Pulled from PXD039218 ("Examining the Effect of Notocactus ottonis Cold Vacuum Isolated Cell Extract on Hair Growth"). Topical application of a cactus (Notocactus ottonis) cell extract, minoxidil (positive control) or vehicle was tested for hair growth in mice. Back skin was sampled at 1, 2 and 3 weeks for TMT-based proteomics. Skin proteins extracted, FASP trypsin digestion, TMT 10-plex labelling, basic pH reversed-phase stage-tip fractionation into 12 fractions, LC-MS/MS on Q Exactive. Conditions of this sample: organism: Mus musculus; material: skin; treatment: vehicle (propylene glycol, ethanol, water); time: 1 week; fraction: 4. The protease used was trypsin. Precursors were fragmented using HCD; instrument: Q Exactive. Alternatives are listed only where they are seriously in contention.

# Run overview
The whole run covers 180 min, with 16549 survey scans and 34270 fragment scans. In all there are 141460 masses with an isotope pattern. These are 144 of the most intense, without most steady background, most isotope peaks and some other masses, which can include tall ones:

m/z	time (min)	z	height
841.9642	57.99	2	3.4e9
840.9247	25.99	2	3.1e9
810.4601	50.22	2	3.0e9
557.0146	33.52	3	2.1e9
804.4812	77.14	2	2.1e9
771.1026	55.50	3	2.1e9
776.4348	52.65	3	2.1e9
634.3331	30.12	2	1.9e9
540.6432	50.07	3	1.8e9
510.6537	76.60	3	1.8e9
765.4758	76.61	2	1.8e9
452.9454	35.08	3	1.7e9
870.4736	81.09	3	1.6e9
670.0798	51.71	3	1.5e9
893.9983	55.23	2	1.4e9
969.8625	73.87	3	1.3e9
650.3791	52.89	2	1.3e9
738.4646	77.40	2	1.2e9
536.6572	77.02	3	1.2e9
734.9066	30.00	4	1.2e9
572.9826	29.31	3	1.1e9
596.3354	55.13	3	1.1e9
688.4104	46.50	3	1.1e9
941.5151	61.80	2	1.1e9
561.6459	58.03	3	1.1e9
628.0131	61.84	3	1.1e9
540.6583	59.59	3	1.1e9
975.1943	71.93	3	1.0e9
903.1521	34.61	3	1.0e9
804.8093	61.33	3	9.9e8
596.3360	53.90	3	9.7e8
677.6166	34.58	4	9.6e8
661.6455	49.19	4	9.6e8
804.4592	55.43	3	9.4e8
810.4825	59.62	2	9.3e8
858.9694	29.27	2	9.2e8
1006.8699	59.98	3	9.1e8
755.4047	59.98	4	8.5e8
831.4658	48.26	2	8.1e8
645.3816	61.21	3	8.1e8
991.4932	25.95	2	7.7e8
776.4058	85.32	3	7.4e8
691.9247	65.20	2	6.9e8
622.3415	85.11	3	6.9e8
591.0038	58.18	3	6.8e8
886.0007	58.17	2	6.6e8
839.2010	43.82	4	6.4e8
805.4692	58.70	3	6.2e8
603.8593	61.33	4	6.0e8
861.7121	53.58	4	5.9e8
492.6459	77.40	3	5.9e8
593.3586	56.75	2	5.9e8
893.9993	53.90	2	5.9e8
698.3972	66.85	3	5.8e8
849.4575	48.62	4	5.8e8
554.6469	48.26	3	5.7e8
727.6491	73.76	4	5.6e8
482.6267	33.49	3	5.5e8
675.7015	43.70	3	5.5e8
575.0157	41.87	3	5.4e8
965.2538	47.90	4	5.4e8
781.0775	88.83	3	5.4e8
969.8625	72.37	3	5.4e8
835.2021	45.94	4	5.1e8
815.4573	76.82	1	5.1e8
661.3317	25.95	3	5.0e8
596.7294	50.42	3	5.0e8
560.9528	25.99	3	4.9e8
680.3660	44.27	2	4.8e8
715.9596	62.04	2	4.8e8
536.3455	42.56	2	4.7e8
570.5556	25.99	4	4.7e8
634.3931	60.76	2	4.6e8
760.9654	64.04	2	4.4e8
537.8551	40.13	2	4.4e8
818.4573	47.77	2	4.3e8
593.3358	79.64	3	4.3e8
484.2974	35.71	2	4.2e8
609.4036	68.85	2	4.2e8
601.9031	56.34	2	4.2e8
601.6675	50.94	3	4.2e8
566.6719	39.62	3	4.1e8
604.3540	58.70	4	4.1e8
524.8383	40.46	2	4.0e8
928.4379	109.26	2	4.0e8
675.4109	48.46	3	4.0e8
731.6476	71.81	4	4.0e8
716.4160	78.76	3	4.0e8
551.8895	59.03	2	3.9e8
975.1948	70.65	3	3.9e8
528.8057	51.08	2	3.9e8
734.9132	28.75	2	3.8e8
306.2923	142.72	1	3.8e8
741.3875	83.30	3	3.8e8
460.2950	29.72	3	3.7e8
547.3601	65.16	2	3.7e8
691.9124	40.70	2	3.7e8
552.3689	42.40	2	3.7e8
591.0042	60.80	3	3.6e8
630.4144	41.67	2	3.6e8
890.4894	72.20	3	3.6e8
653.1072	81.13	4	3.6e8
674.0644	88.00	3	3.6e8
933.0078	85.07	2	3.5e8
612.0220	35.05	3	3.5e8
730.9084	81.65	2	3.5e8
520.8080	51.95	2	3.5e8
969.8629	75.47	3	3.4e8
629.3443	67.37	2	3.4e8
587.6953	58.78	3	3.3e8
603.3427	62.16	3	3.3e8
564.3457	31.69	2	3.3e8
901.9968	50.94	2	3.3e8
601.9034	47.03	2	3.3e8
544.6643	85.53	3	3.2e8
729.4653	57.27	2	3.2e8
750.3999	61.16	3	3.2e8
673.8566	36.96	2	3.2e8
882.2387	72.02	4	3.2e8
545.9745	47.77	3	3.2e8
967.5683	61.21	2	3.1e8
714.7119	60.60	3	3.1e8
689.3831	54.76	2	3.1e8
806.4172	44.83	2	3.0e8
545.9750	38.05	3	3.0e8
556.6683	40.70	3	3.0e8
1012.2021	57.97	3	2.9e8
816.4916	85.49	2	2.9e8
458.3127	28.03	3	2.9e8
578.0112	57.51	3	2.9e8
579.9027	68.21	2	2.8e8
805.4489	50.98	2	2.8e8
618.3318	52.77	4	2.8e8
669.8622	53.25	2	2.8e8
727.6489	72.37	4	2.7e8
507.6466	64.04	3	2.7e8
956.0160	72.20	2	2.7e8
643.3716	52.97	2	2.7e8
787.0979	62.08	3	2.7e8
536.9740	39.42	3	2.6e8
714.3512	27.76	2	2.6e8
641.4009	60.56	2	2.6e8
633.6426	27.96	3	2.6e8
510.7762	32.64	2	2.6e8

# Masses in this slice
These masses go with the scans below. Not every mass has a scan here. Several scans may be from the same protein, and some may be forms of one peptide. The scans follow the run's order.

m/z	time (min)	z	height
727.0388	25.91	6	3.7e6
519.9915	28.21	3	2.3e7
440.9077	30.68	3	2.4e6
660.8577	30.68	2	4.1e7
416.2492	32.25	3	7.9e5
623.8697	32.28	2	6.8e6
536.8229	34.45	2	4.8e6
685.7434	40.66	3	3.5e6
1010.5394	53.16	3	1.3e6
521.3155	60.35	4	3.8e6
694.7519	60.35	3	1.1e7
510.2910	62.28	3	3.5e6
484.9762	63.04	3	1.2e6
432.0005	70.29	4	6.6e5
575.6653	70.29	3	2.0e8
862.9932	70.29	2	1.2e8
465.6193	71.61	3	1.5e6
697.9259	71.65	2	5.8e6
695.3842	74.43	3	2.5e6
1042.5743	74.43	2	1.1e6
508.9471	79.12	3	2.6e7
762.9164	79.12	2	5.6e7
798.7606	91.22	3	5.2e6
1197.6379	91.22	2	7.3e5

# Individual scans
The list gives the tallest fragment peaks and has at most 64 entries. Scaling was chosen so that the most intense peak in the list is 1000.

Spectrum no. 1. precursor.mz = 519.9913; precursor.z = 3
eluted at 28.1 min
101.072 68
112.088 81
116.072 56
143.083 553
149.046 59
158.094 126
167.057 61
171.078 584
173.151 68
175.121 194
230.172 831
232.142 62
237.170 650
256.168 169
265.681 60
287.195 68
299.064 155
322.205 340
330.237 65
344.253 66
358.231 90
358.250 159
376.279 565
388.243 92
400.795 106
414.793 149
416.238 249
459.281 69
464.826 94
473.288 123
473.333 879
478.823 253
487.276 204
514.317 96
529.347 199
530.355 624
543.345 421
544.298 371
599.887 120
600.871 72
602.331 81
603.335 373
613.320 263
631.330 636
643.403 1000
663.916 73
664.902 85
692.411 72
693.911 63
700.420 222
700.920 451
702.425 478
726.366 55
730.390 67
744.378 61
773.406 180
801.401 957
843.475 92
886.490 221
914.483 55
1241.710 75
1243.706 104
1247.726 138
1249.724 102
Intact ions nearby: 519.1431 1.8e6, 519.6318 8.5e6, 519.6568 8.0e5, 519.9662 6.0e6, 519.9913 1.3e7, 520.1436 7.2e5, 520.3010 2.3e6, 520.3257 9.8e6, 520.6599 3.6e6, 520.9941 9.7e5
Annotation: y1 +R 175.12 | y2 +G 232.14 | y4 +LQ 473.29 | y5 +E 602.33 | y6 +Q 730.39 | y7 +L 843.48 | y8 2+ +K(tmt) 600.87 | b1 +(tmt)-Q 358.23 | b2 2+ +K(tmt) 358.25 | b3 2+ +L 414.79 | b4 2+ +Q 478.82 | b5 2+ +E 543.35 | b6 2+ +L 599.89 | b7 2+ +Q 663.92 | y1-NH3 158.09 | a1 330.24 | precursor-NH3 3+ 514.32 | immonium Q 101.07 | immonium R-NH3 112.09 | intact tag 230.17
Likeliest peptide: (tmt)-QK(tmt)LQELQGR [99%]

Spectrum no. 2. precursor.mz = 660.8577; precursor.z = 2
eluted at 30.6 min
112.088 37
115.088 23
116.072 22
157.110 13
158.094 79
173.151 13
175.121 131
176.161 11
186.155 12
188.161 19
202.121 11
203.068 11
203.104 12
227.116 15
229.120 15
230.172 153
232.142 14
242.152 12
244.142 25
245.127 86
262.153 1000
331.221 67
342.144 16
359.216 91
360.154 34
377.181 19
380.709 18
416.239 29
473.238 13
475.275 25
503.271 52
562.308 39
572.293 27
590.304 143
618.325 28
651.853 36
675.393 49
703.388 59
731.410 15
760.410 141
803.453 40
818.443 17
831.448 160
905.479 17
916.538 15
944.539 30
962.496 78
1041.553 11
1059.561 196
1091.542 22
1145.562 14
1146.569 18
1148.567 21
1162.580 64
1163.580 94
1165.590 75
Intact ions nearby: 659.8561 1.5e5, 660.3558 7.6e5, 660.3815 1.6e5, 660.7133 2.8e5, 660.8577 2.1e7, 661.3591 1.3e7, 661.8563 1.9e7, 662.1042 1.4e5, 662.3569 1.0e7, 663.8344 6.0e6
Annotation: y1 +R 175.12 | y2 +S 262.15 | y3 +D 377.18 | y6 +GAI 618.33 | y7 +I 731.41 | y8 +S 818.44 | y9 +S 905.48 | y10 +G 962.50 | b1 +(tmt)-E 359.22 | b2 +G 416.24 | b3 +S 503.27 | b4 +S 590.30 | b5 +I 703.39 | b6 +G 760.41 | b7 +A 831.45 | b8 +I 944.54 | b9 +D 1059.56 | y1-H2O 157.11 | y1-NH3 158.09 | y2-H2O 244.14 | y2-NH3 245.13 | y3-NH3 360.15 | y4-NH3 473.24 | b4-H2O 572.29 | b9-H2O 1041.55 | a1 331.22 | a3 475.28 | a4 562.31 | a5 675.39 | a7 803.45 | a8 916.54 | precursor-H2O 2+ 651.85 | DS internal 203.07 | ID internal 229.12 | IGA internal 242.15 | immonium R-NH3 112.09 | intact tag 230.17
Likeliest peptide: (tmt)-EGSSIGAIDSR [99%]

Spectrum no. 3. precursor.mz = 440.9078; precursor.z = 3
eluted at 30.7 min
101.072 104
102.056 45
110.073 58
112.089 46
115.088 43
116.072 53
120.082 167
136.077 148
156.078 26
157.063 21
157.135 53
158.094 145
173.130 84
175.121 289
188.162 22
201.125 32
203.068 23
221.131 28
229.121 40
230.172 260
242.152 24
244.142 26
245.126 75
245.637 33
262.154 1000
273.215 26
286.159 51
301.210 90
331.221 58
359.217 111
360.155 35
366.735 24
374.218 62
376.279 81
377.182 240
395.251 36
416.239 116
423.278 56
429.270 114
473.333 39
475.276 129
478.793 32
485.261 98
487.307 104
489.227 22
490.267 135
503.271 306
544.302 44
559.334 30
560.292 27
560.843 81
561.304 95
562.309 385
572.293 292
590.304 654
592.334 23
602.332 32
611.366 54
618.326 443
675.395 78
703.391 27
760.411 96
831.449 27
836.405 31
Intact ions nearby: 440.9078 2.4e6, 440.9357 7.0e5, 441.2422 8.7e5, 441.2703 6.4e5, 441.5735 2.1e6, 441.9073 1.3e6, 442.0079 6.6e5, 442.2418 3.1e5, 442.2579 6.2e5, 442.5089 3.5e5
The same neutral mass as scan 2, at another charge and at about the same time. The peaks in common include that scan's b4, b5, b6, b7, y1, y2, y3 and y6.
Annotation: y1 +R 175.12 | y2 +S 262.15 | y3 +D 377.18 | y4 +I 490.27 | y4 2+ 245.64 | y5 +A 561.30 | y6 +G 618.33 | b1 +(tmt)-E 359.22 | b2 +G 416.24 | b3 +S 503.27 | b4 +S 590.30 | b5 +I 703.39 | b6 +G 760.41 | b7 +A 831.45 | y1-NH3 158.09 | y2-H2O 244.14 | y2-NH3 245.13 | y3-NH3 360.16 | b3-H2O 485.26 | b4-H2O 572.29 | a1 331.22 | a3 475.28 | a4 562.31 | a5 675.40 | SI-CO internal 173.13 | SI internal 201.13 | DS internal 203.07 | ID internal 229.12 | IGA internal 242.15 | immonium E 102.06 | immonium R-NH3 112.09 | intact tag 230.17
Likeliest peptide: (tmt)-EGSSIGAIDSR [99%]
Another precursor seems to contribute: (tmt)-AQYEDIAQR, charge 3, m/z 441.57; its peaks: y3 374.22 | b2 429.27 | y4 487.31 | b3 592.33 | y5 602.33 | b5 836.41

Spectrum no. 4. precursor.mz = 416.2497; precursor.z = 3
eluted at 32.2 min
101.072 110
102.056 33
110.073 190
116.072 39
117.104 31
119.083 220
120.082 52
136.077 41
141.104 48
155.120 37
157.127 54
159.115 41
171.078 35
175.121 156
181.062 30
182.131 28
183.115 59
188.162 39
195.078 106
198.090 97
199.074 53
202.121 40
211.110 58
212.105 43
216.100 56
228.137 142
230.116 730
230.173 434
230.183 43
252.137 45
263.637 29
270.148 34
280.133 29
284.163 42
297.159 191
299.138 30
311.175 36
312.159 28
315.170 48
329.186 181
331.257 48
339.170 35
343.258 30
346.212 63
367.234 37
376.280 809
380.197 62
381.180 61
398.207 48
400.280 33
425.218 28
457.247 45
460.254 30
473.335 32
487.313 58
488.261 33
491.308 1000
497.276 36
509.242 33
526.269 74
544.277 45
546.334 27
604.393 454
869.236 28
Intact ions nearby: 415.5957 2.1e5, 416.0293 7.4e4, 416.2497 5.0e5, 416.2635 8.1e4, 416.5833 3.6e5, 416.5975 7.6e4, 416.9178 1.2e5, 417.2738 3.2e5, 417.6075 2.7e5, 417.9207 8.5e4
Annotation: y1 +K(tmt) 376.28 | y2 +D 491.31 | y3 +I 604.39 | b2 +TQ 230.12 | b3 +V 329.19 | b4 +Q 457.25 | b5 +S 544.28 | b2-H2O 212.11 | b3-H2O 311.18 | b3-NH3 312.16 | b5-H2O 526.27 | a2 202.12 | QS-H2O internal 198.09 | QS internal 216.10 | QV internal 228.14 | VQS-H2O internal 297.16 | VQS internal 315.17 | immonium Q 101.07 | intact tag 230.17
Likeliest peptide: TQVQSVIDK(tmt) [99%]

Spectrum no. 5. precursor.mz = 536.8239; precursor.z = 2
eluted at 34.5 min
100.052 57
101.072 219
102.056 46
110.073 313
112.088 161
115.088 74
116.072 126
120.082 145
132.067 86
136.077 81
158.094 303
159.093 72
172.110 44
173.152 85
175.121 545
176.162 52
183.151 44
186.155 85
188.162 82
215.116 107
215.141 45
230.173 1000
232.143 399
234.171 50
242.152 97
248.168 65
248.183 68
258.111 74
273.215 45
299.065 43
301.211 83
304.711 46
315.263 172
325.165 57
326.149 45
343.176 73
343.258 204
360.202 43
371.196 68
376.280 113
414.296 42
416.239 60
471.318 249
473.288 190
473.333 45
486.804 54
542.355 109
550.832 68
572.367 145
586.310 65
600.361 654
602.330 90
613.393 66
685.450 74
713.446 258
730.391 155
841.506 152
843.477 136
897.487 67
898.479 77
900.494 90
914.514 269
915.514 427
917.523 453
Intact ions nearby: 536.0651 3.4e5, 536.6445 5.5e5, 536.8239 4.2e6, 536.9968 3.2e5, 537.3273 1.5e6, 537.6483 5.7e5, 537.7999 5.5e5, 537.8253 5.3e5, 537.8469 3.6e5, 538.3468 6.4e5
Relative to scan 1, the neutral mass is about 485.32 Da lighter. Shared peaks include that scan's y1, y2, y4, y5 and y6.
Annotation: y1 +R 175.12 | y2 +G 232.14 | y3 +Q 360.20 | y4 +L 473.29 | y5 +E 602.33 | y6 +Q 730.39 | b1 +(tmt)-L 343.26 | b2 +Q 471.32 | b3 +E 600.36 | b4 +L 713.45 | b5 +Q 841.51 | y1-NH3 158.09 | y2-NH3 215.12 | y3-NH3 343.18 | a1 315.26 | a3 572.37 | a4 685.45 | QEL internal 371.20 | immonium Q 101.07 | immonium E 102.06 | immonium R-NH3 112.09 | intact tag 230.17
Likeliest peptide: (tmt)-LQELQGR [98%]

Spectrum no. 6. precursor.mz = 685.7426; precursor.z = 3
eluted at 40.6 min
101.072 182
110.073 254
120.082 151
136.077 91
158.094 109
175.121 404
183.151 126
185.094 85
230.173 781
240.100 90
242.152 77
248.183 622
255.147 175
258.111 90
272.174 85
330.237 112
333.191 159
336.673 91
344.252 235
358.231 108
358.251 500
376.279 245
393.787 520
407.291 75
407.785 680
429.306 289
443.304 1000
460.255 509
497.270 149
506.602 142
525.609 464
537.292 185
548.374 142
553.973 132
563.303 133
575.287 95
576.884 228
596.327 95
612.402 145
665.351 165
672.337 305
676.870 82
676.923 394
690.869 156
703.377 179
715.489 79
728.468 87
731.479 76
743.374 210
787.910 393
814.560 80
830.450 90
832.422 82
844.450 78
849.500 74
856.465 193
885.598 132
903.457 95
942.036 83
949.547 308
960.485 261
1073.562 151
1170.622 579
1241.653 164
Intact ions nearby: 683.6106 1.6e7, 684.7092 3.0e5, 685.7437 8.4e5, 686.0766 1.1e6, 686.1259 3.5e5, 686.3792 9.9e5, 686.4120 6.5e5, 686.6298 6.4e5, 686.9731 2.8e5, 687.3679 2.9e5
Annotation: y1 +R 175.12 | y3 +SA 333.19 | y6 +LQE 703.38 | y7 +E 832.42 | y8 +A 903.46 | y9 +G 960.49 | y10 +L 1073.56 | y10 2+ 537.29 | y11 +P 1170.62 | y12 +A 1241.65 | y14 2+ +K(tmt)V 849.50 | b1 +(tmt)-Q 358.23 | b2 +K(tmt) 715.49 | b2 2+ 358.25 | b3 +V 814.56 | b3 2+ 407.79 | b4 +A 885.60 | b4 2+ 443.30 | b6 2+ +PL 548.37 | b7 2+ +G 576.88 | b8 2+ +A 612.40 | b9 2+ +E 676.92 | y1-NH3 158.09 | a1 330.24 | QE-H2O internal 240.10 | LQ internal 242.15 | QE internal 258.11 | immonium Q 101.07 | intact tag 230.17
Likeliest peptide: (tmt)-QK(tmt)VAPLGAELQESAR [99%]

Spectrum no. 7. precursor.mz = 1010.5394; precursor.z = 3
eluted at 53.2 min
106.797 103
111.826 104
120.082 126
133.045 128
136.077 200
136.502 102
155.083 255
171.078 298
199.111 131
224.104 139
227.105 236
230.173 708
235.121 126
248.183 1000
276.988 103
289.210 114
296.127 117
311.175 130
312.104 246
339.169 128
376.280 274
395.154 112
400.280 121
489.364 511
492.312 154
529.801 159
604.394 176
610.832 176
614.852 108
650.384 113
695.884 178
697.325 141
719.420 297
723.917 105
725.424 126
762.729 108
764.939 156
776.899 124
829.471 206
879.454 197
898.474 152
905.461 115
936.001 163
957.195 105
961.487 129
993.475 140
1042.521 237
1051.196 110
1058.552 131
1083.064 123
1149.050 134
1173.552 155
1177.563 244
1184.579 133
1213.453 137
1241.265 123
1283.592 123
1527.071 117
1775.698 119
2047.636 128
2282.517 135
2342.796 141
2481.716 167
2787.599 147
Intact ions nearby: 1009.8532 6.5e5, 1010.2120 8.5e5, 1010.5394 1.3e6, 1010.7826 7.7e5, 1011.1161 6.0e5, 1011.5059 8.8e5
Annotation: -
Likeliest peptide: no reliable match

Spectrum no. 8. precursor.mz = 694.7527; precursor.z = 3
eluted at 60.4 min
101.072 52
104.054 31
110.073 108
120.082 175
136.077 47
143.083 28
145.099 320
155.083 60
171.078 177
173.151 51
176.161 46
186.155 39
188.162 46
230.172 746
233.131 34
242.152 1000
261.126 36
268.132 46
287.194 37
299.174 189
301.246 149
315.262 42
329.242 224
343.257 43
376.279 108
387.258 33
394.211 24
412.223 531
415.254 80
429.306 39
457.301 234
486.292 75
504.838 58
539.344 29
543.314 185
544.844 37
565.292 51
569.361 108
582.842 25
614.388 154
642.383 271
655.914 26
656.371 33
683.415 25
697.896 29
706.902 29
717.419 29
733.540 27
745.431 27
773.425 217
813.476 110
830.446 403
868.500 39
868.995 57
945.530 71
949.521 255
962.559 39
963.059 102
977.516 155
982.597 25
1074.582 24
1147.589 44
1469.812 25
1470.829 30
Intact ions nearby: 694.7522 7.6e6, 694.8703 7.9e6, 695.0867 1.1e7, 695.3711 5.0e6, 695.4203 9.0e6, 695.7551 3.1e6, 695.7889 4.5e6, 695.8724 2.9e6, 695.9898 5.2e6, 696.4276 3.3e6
Annotation: y1 +K(tmt) 376.28 | y2 +K(tmt) 733.54 | y4 2+ +FQ 504.84 | y5 2+ +E 569.36 | y7 2+ +LD 683.42 | y9 2+ +PY 813.48 | b1 +(tmt)-V 329.24 | b2 +Q 457.30 | b4 +PY 717.42 | b6 +LD 945.53 | b7 +E 1074.58 | y10-H2O 2+ 868.50 | y10-NH3 2+ 869.00 | a1 301.25 | a2 429.31 | immonium Q 101.07 | immonium F 120.08 | immonium Y 136.08 | intact tag 230.17
Likeliest peptide: (tmt)-VQPYLDEFQK(tmt)K(tmt) [99%]

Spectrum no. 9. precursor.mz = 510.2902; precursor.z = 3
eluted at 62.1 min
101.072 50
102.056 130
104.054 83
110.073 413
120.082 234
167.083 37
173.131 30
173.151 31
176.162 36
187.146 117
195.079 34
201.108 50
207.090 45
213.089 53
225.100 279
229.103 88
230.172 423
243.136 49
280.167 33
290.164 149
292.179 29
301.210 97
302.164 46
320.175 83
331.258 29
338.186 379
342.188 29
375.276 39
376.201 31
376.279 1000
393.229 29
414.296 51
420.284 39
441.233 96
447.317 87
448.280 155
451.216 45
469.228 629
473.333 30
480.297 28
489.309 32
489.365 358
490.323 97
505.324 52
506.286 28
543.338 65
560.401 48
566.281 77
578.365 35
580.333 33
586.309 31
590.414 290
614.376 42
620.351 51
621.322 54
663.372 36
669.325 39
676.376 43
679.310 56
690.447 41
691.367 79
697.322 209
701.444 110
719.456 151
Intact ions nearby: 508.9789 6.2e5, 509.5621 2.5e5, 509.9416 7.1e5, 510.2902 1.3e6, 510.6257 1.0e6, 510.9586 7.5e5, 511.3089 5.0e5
Annotation: y1 +K(tmt) 376.28 | y2 +L 489.37 | y3 +T 590.41 | y4 +E 719.46 | b2 +HS 225.10 | b3 +L 338.19 | b4 +M 469.23 | b5 +P 566.28 | b6 +M 697.32 | y4-H2O 701.44 | b2-H2O 207.09 | b3-H2O 320.18 | b4-H2O 451.22 | b6-H2O 679.31 | a4 441.23 | a6 669.33 | MP-CO internal 201.11 | MP internal 229.10 | LE internal 243.14 | LMP internal 342.19 | immonium E 102.06 | immonium M 104.05 | immonium H 110.07 | intact tag 230.17
Likeliest peptide: HSLMPMLETLK(tmt) [99%]

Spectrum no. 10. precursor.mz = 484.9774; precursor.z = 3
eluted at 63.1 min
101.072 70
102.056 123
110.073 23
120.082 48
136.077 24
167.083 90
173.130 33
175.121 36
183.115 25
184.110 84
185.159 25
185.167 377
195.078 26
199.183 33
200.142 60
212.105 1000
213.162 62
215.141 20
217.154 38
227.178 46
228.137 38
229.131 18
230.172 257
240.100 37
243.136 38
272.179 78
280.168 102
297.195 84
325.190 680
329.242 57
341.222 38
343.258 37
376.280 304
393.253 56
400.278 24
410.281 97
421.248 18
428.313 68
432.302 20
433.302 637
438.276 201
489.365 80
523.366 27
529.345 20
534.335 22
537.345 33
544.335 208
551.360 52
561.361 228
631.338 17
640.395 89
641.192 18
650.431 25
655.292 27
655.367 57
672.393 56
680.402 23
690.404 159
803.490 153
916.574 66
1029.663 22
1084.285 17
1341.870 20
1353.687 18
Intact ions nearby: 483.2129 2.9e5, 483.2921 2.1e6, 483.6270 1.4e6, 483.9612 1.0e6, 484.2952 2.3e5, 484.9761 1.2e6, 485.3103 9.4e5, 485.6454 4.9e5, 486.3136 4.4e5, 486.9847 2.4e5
Annotation: y1 +K(tmt) 376.28 | y2 +G 433.30 | y2 2+ 217.15 | y3 +Q 561.36 | y4 +E 690.40 | y5 +L 803.49 | y6 +L 916.57 | y7 +I 1029.66 | b2 +IV 213.16 | b5 +PNI 537.35 | b6 +L 650.43 | y3-NH3 544.34 | y4-H2O 672.39 | a2 185.17 | PNI internal 325.19 | NIL internal 341.22 | PNIL internal 438.28 | PNILL internal 551.36 | PNILLE internal 680.40 | immonium Q 101.07 | immonium E 102.06 | intact tag 230.17
Likeliest peptide: IVPNILLEQGK(tmt) [99%]

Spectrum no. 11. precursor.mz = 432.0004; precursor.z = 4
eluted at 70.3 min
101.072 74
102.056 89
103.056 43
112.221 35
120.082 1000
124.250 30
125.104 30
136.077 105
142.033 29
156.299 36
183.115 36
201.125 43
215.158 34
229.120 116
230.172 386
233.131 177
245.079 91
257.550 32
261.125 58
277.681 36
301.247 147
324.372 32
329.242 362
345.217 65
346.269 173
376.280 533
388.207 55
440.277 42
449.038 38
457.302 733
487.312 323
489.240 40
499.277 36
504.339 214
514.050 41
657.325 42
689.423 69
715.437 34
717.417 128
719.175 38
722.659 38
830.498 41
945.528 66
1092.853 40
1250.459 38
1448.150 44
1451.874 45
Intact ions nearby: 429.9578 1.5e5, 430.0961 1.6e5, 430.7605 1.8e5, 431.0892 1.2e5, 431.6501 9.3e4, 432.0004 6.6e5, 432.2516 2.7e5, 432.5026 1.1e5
Compared with scan 8, the neutral mass is about 357.26 Da lighter. Shared peaks include scan 8's b1, b2, b4, b6 and y1.
Annotation: y1 +K(tmt) 376.28 | y2 +Q 504.34 | b1 +(tmt)-V 329.24 | b2 +Q 457.30 | b4 +PY 717.42 | b5 +L 830.50 | b6 +D 945.53 | y2-NH3 487.31 | b2-NH3 440.28 | a1 301.25 | a4 689.42 | LD-CO internal 201.13 | LD internal 229.12 | PY-CO internal 233.13 | DE internal 245.08 | PY internal 261.13 | PYLD internal 489.24 | immonium Q 101.07 | immonium E 102.06 | immonium F 120.08 | immonium Y 136.08 | intact tag 230.17
Likeliest peptide: (tmt)-VQPYLDEFQK(tmt) [99%]

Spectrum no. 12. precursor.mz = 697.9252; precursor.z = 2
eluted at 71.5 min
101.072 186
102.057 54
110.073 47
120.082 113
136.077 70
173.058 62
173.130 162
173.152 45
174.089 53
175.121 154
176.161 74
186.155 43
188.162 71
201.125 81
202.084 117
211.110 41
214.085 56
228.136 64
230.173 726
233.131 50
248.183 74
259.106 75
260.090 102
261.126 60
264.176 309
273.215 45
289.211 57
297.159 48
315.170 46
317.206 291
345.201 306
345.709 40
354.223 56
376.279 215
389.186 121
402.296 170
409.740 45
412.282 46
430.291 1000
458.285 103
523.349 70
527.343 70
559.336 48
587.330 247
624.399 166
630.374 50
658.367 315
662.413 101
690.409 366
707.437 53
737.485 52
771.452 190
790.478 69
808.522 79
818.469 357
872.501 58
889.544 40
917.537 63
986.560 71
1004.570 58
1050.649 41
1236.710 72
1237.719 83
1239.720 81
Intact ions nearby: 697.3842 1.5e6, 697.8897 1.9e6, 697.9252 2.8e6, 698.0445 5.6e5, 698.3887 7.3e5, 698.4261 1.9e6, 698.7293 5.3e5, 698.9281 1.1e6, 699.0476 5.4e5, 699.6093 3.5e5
Annotation: y1 +K(tmt) 376.28 | y2 +F 523.35 | y3 +T 624.40 | y4 +I 737.49 | y5 +A 808.52 | y7 +LE 1050.65 | b1 +(tmt)-D 345.20 | b2 +L 458.29 | b3 +E 587.33 | b4 +A 658.37 | b5 +I 771.45 | b6 +T 872.50 | a1 317.21 | a2 430.29 | a3 559.34 | a4 630.37 | immonium E 102.06 | immonium F 120.08 | intact tag 230.17
Likeliest peptide: (tmt)-DLEAITFK(tmt) [99%]

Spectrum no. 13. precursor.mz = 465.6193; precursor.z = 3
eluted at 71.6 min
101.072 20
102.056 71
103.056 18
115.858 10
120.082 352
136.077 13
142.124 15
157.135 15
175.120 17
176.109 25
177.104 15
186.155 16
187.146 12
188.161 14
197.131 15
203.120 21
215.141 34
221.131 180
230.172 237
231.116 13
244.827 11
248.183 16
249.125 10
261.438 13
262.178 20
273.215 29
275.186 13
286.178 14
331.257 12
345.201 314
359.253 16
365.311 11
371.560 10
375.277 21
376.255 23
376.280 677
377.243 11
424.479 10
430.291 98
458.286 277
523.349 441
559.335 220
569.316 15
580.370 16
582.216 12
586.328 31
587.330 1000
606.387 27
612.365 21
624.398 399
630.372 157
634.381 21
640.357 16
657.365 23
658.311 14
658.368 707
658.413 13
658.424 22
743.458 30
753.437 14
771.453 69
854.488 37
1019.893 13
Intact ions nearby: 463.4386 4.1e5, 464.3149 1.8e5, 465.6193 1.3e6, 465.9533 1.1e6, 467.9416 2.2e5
The same neutral mass as scan 12, at another charge and at about the same time. Recurring here: that scan's b1, b2, b3, b4, b5, y1, y2 and y3.
Annotation: y1 +K(tmt) 376.28 | y2 +F 523.35 | y2 2+ 262.18 | y3 +T 624.40 | b1 +(tmt)-D 345.20 | b2 +L 458.29 | b3 +E 587.33 | b4 +A 658.37 | b5 +I 771.45 | y1-NH3 359.25 | y3-H2O 606.39 | b3-H2O 569.32 | b4-H2O 640.36 | b5-H2O 753.44 | b6-H2O 854.49 | a2 430.29 | a3 559.34 | a4 630.37 | a5 743.46 | IT-CO internal 187.15 | IT-H2O internal 197.13 | IT internal 215.14 | TF-CO internal 221.13 | TF-H2O internal 231.12 | TF internal 249.13 | AIT internal 286.18 | immonium E 102.06 | immonium F 120.08 | intact tag 230.17
Likeliest peptide: (tmt)-DLEAITFK(tmt) [99%]

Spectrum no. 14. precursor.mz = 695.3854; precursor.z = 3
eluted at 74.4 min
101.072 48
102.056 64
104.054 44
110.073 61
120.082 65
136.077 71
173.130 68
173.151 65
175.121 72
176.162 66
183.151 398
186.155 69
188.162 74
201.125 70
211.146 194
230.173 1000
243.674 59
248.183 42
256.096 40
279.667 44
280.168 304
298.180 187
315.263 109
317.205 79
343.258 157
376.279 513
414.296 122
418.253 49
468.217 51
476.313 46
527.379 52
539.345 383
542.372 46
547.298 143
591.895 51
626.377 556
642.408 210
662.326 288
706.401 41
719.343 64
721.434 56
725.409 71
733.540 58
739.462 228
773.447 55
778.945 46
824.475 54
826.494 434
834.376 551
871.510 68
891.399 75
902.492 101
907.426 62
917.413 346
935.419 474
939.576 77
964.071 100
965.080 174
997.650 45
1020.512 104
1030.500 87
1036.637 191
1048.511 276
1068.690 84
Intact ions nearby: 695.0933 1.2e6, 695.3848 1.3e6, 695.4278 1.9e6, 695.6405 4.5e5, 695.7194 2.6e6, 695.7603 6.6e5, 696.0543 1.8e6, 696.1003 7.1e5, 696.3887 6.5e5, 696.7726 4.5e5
Annotation: y1 +K(tmt) 376.28 | y2 +Y 539.35 | y3 +S 626.38 | y4 +L 739.46 | y5 +S 826.49 | y6 +L 939.58 | y7 +P 1036.64 | b1 +(tmt)-S 317.21 | b2 +T 418.25 | b3 +E 547.30 | b4 +D 662.33 | b5 +G 719.34 | b6 +D 834.38 | b7 +T 935.42 | b8 +L 1048.51 | b7-H2O 917.41 | b8-H2O 1030.50 | a7 907.43 | a8 1020.51 | LS-CO internal 173.13 | LP-CO internal 183.15 | LS internal 201.13 | LP internal 211.15 | PLS-H2O internal 280.17 | PLS internal 298.18 | immonium E 102.06 | immonium Y 136.08 | intact tag 230.17
Likeliest peptide: (tmt)-STEDGDTLPLSLSYK(tmt) [99%]
Another precursor seems to contribute: (tmt)-LALDMEIATYK(tmt)K(tmt), charge 3, m/z 695.09; its peaks: b2 414.30 | b3 527.38 | b4 642.41 | y2 733.54 | b5 773.45 | b6 902.49 | y4 997.65 | y5 1068.69

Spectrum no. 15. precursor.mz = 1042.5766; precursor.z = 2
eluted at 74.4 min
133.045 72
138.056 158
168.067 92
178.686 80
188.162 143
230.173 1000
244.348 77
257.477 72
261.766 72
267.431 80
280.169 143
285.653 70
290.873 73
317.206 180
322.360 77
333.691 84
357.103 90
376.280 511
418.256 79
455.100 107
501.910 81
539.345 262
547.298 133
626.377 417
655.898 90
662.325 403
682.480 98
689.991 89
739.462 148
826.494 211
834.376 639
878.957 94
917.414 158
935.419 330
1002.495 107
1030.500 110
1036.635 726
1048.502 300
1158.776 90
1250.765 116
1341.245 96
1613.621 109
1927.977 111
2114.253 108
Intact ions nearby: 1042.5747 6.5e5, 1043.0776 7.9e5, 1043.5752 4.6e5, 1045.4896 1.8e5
Same neutral mass as scan 14, at another charge and at about the same time. Recurring here: scan 14's b7, b8, y1, y2, y3, y4, y5 and y7.
Annotation: y1 +K(tmt) 376.28 | y2 +Y 539.35 | y3 +S 626.38 | y4 +L 739.46 | y5 +S 826.49 | y7 +PL 1036.64 | y9 +TL 1250.77 | b1 +(tmt)-S 317.21 | b2 +T 418.26 | b3 +E 547.30 | b4 +D 662.33 | b6 +GD 834.38 | b7 +T 935.42 | b8 +L 1048.50 | b7-H2O 917.41 | b8-H2O 1030.50 | intact tag 230.17
Likeliest peptide: (tmt)-STEDGDTLPLSLSYK(tmt) [99%]

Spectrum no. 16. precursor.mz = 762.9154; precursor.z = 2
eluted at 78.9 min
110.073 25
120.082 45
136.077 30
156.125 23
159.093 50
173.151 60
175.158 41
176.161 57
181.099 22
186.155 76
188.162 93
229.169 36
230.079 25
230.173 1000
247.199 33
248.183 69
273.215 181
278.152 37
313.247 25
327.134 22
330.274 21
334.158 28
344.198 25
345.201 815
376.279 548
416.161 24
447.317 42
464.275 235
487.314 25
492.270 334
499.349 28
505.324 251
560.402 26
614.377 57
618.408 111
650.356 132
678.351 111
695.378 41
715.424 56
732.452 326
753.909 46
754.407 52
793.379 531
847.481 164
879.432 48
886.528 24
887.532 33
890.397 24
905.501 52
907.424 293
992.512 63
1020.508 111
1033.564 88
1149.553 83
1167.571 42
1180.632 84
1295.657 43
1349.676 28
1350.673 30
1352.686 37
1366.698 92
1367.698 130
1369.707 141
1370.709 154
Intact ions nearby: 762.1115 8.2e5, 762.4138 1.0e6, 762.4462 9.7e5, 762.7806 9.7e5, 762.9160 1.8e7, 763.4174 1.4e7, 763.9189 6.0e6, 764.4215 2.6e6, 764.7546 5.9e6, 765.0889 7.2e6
Annotation: y1 +K(tmt) 376.28 | y2 +E 505.32 | y3 +L 618.41 | y4 +N 732.45 | y5 +D 847.48 | y6 +W 1033.56 | y7 +F 1180.63 | b1 +(tmt)-D 345.20 | b2 +F 492.27 | b3 +W 678.35 | b4 +D 793.38 | b5 +N 907.42 | b6 +L 1020.51 | b7 +E 1149.55 | y2-H2O 487.31 | y4-NH3 715.42 | b5-NH3 890.40 | a2 464.28 | a3 650.36 | a5 879.43 | a6 992.51 | precursor-H2O 2+ 753.91 | precursor-NH3 2+ 754.41 | DN internal 230.08 | FW internal 334.16 | WDN internal 416.16 | immonium F 120.08 | immonium W 159.09 | intact tag 230.17
Likeliest peptide: (tmt)-DFWDNLEK(tmt) [99%]

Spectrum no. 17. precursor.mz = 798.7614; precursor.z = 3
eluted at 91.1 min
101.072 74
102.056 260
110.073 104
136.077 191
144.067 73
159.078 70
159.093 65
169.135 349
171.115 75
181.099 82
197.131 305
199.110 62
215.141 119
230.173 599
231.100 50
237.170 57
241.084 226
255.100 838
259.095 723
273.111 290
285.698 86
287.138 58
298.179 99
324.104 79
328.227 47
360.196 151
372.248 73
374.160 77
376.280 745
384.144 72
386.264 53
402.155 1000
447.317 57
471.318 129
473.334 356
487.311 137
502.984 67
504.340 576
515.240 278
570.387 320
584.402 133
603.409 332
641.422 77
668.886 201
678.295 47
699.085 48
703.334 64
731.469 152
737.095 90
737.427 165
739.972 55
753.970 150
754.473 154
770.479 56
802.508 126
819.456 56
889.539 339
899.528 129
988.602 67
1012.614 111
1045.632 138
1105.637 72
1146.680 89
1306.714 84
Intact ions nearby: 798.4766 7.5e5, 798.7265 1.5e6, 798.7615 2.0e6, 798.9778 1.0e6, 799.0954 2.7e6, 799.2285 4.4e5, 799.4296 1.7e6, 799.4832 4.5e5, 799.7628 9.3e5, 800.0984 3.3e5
Annotation: y1 +K(tmt) 376.28 | y2 +Q 504.34 | y3 +V 603.41 | y4 +Q 731.47 | y5 +A 802.51 | y6 +S 889.54 | y7 +V 988.60 | y8 +G 1045.63 | y9 +T 1146.68 | y10 +C(cam) 1306.71 | b1 +(ac)-T 144.07 | b2 +E 273.11 | b3 +E 402.16 | b4 +L 515.24 | y2-NH3 487.31 | b2-H2O 255.10 | b3-H2O 384.14 | a3 374.16 | TG internal 159.08 | PV-CO internal 169.14 | TP-CO internal 171.12 | TP-H2O internal 181.10 | PV internal 197.13 | TP internal 199.11 | IT internal 215.14 | EE-CO internal 231.10 | EE-H2O internal 241.08 | EE internal 259.10 | SAQ internal 287.14 | TPV internal 298.18 | YC(cam) internal 324.10 | LIT internal 328.23 | PVY internal 360.20 | PVYC(cam)TG internal 678.30 | immonium Q 101.07 | immonium E 102.06 | immonium Y 136.08 | intact tag 230.17
Likeliest peptide: (ac)-TEELITPVYC(cam)TGVSAQVQK(tmt) [99%]

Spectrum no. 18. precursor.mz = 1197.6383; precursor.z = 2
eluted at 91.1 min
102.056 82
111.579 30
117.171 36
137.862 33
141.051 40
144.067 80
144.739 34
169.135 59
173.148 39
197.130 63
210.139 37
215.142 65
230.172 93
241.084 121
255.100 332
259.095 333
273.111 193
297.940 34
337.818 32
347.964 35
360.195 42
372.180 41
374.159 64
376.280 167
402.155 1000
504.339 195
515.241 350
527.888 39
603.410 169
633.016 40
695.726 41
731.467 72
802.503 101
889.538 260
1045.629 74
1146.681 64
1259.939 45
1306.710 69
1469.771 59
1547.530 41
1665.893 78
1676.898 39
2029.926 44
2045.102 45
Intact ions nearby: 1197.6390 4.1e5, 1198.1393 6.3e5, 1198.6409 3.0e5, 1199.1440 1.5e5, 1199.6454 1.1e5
Same neutral mass as scan 17, at another charge and at about the same time. The peaks in common include that scan's y2, y3, y4, y5, y6, y8, y9 and y10.
Annotation: y1 +K(tmt) 376.28 | y2 +Q 504.34 | y3 +V 603.41 | y4 +Q 731.47 | y5 +A 802.50 | y6 +S 889.54 | y8 +GV 1045.63 | y9 +T 1146.68 | y10 +C(cam) 1306.71 | y11 +Y 1469.77 | y13 +PV 1665.89 | b1 +(ac)-T 144.07 | b2 +E 273.11 | b3 +E 402.16 | b4 +L 515.24 | b2-H2O 255.10 | a3 374.16 | PV-CO internal 169.14 | PV internal 197.13 | IT internal 215.14 | EE-H2O internal 241.08 | EE internal 259.10 | PVY internal 360.20 | EEL internal 372.18 | immonium E 102.06 | intact tag 230.17
Likeliest peptide: (ac)-TEELITPVYC(cam)TGVSAQVQK(tmt) [99%]

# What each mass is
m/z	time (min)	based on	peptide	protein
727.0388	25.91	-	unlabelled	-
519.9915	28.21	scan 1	(tmt)-QK(tmt)LQELQGR	Apoa1
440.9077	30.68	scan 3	(tmt)-EGSSIGAIDSR	Cs
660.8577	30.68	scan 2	(tmt)-EGSSIGAIDSR	Cs
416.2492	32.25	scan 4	TQVQSVIDK(tmt)	Apoa1
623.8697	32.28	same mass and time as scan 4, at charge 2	TQVQSVIDK(tmt)	Apoa1
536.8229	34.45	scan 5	(tmt)-LQELQGR	Apoa1 (or a close relative)
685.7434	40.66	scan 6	(tmt)-QK(tmt)VAPLGAELQESAR	Apoa1
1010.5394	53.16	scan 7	unlabelled	-
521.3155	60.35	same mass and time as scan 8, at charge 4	(tmt)-VQPYLDEFQK(tmt)K(tmt)	Apoa1
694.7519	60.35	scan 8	(tmt)-VQPYLDEFQK(tmt)K(tmt)	Apoa1
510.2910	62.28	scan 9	HSLMPMLETLK(tmt)	Apoa1
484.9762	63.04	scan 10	IVPNILLEQGK(tmt)	Cs
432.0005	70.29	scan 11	(tmt)-VQPYLDEFQK(tmt)	Apoa1
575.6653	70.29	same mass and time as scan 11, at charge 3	(tmt)-VQPYLDEFQK(tmt)	Apoa1
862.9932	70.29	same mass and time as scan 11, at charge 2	(tmt)-VQPYLDEFQK(tmt)	Apoa1
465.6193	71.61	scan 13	(tmt)-DLEAITFK(tmt)	Capn1
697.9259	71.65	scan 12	(tmt)-DLEAITFK(tmt)	Capn1
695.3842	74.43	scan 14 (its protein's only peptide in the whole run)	(tmt)-STEDGDTLPLSLSYK(tmt)	Mvd (rests on one peptide)
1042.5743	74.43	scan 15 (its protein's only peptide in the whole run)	(tmt)-STEDGDTLPLSLSYK(tmt)	Mvd (rests on one peptide)
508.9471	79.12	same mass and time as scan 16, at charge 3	(tmt)-DFWDNLEK(tmt)	Apoa1
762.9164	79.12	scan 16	(tmt)-DFWDNLEK(tmt)	Apoa1
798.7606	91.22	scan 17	(ac)-TEELITPVYC(cam)TGVSAQVQK(tmt)	Capn1
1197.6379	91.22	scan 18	(ac)-TEELITPVYC(cam)TGVSAQVQK(tmt)	Capn1

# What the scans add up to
- Scans 1, 4, 5, 6, 8, 9, 11 and 16: 8 peptides of Apolipoprotein A-I (Apoa1, Q00623, Mus musculus). These scans cover residues 93-100, 120-130, 140-163 and 237-256 of its 264 residues. 1 of the peptides could also come from a close relative.
- Scans 2, 3 and 10: 2 peptides of Citrate synthase, mitochondrial (Cs, Q9CZU6, Mus musculus). These scans cover residues 223-233 and 383-393 of its 464 residues.
- Scans 12, 13, 17 and 18: 2 peptides of Calpain-1 catalytic subunit (Capn1, O35350, Mus musculus). These scans cover residues 2-20 and 259-266 of its 713 residues.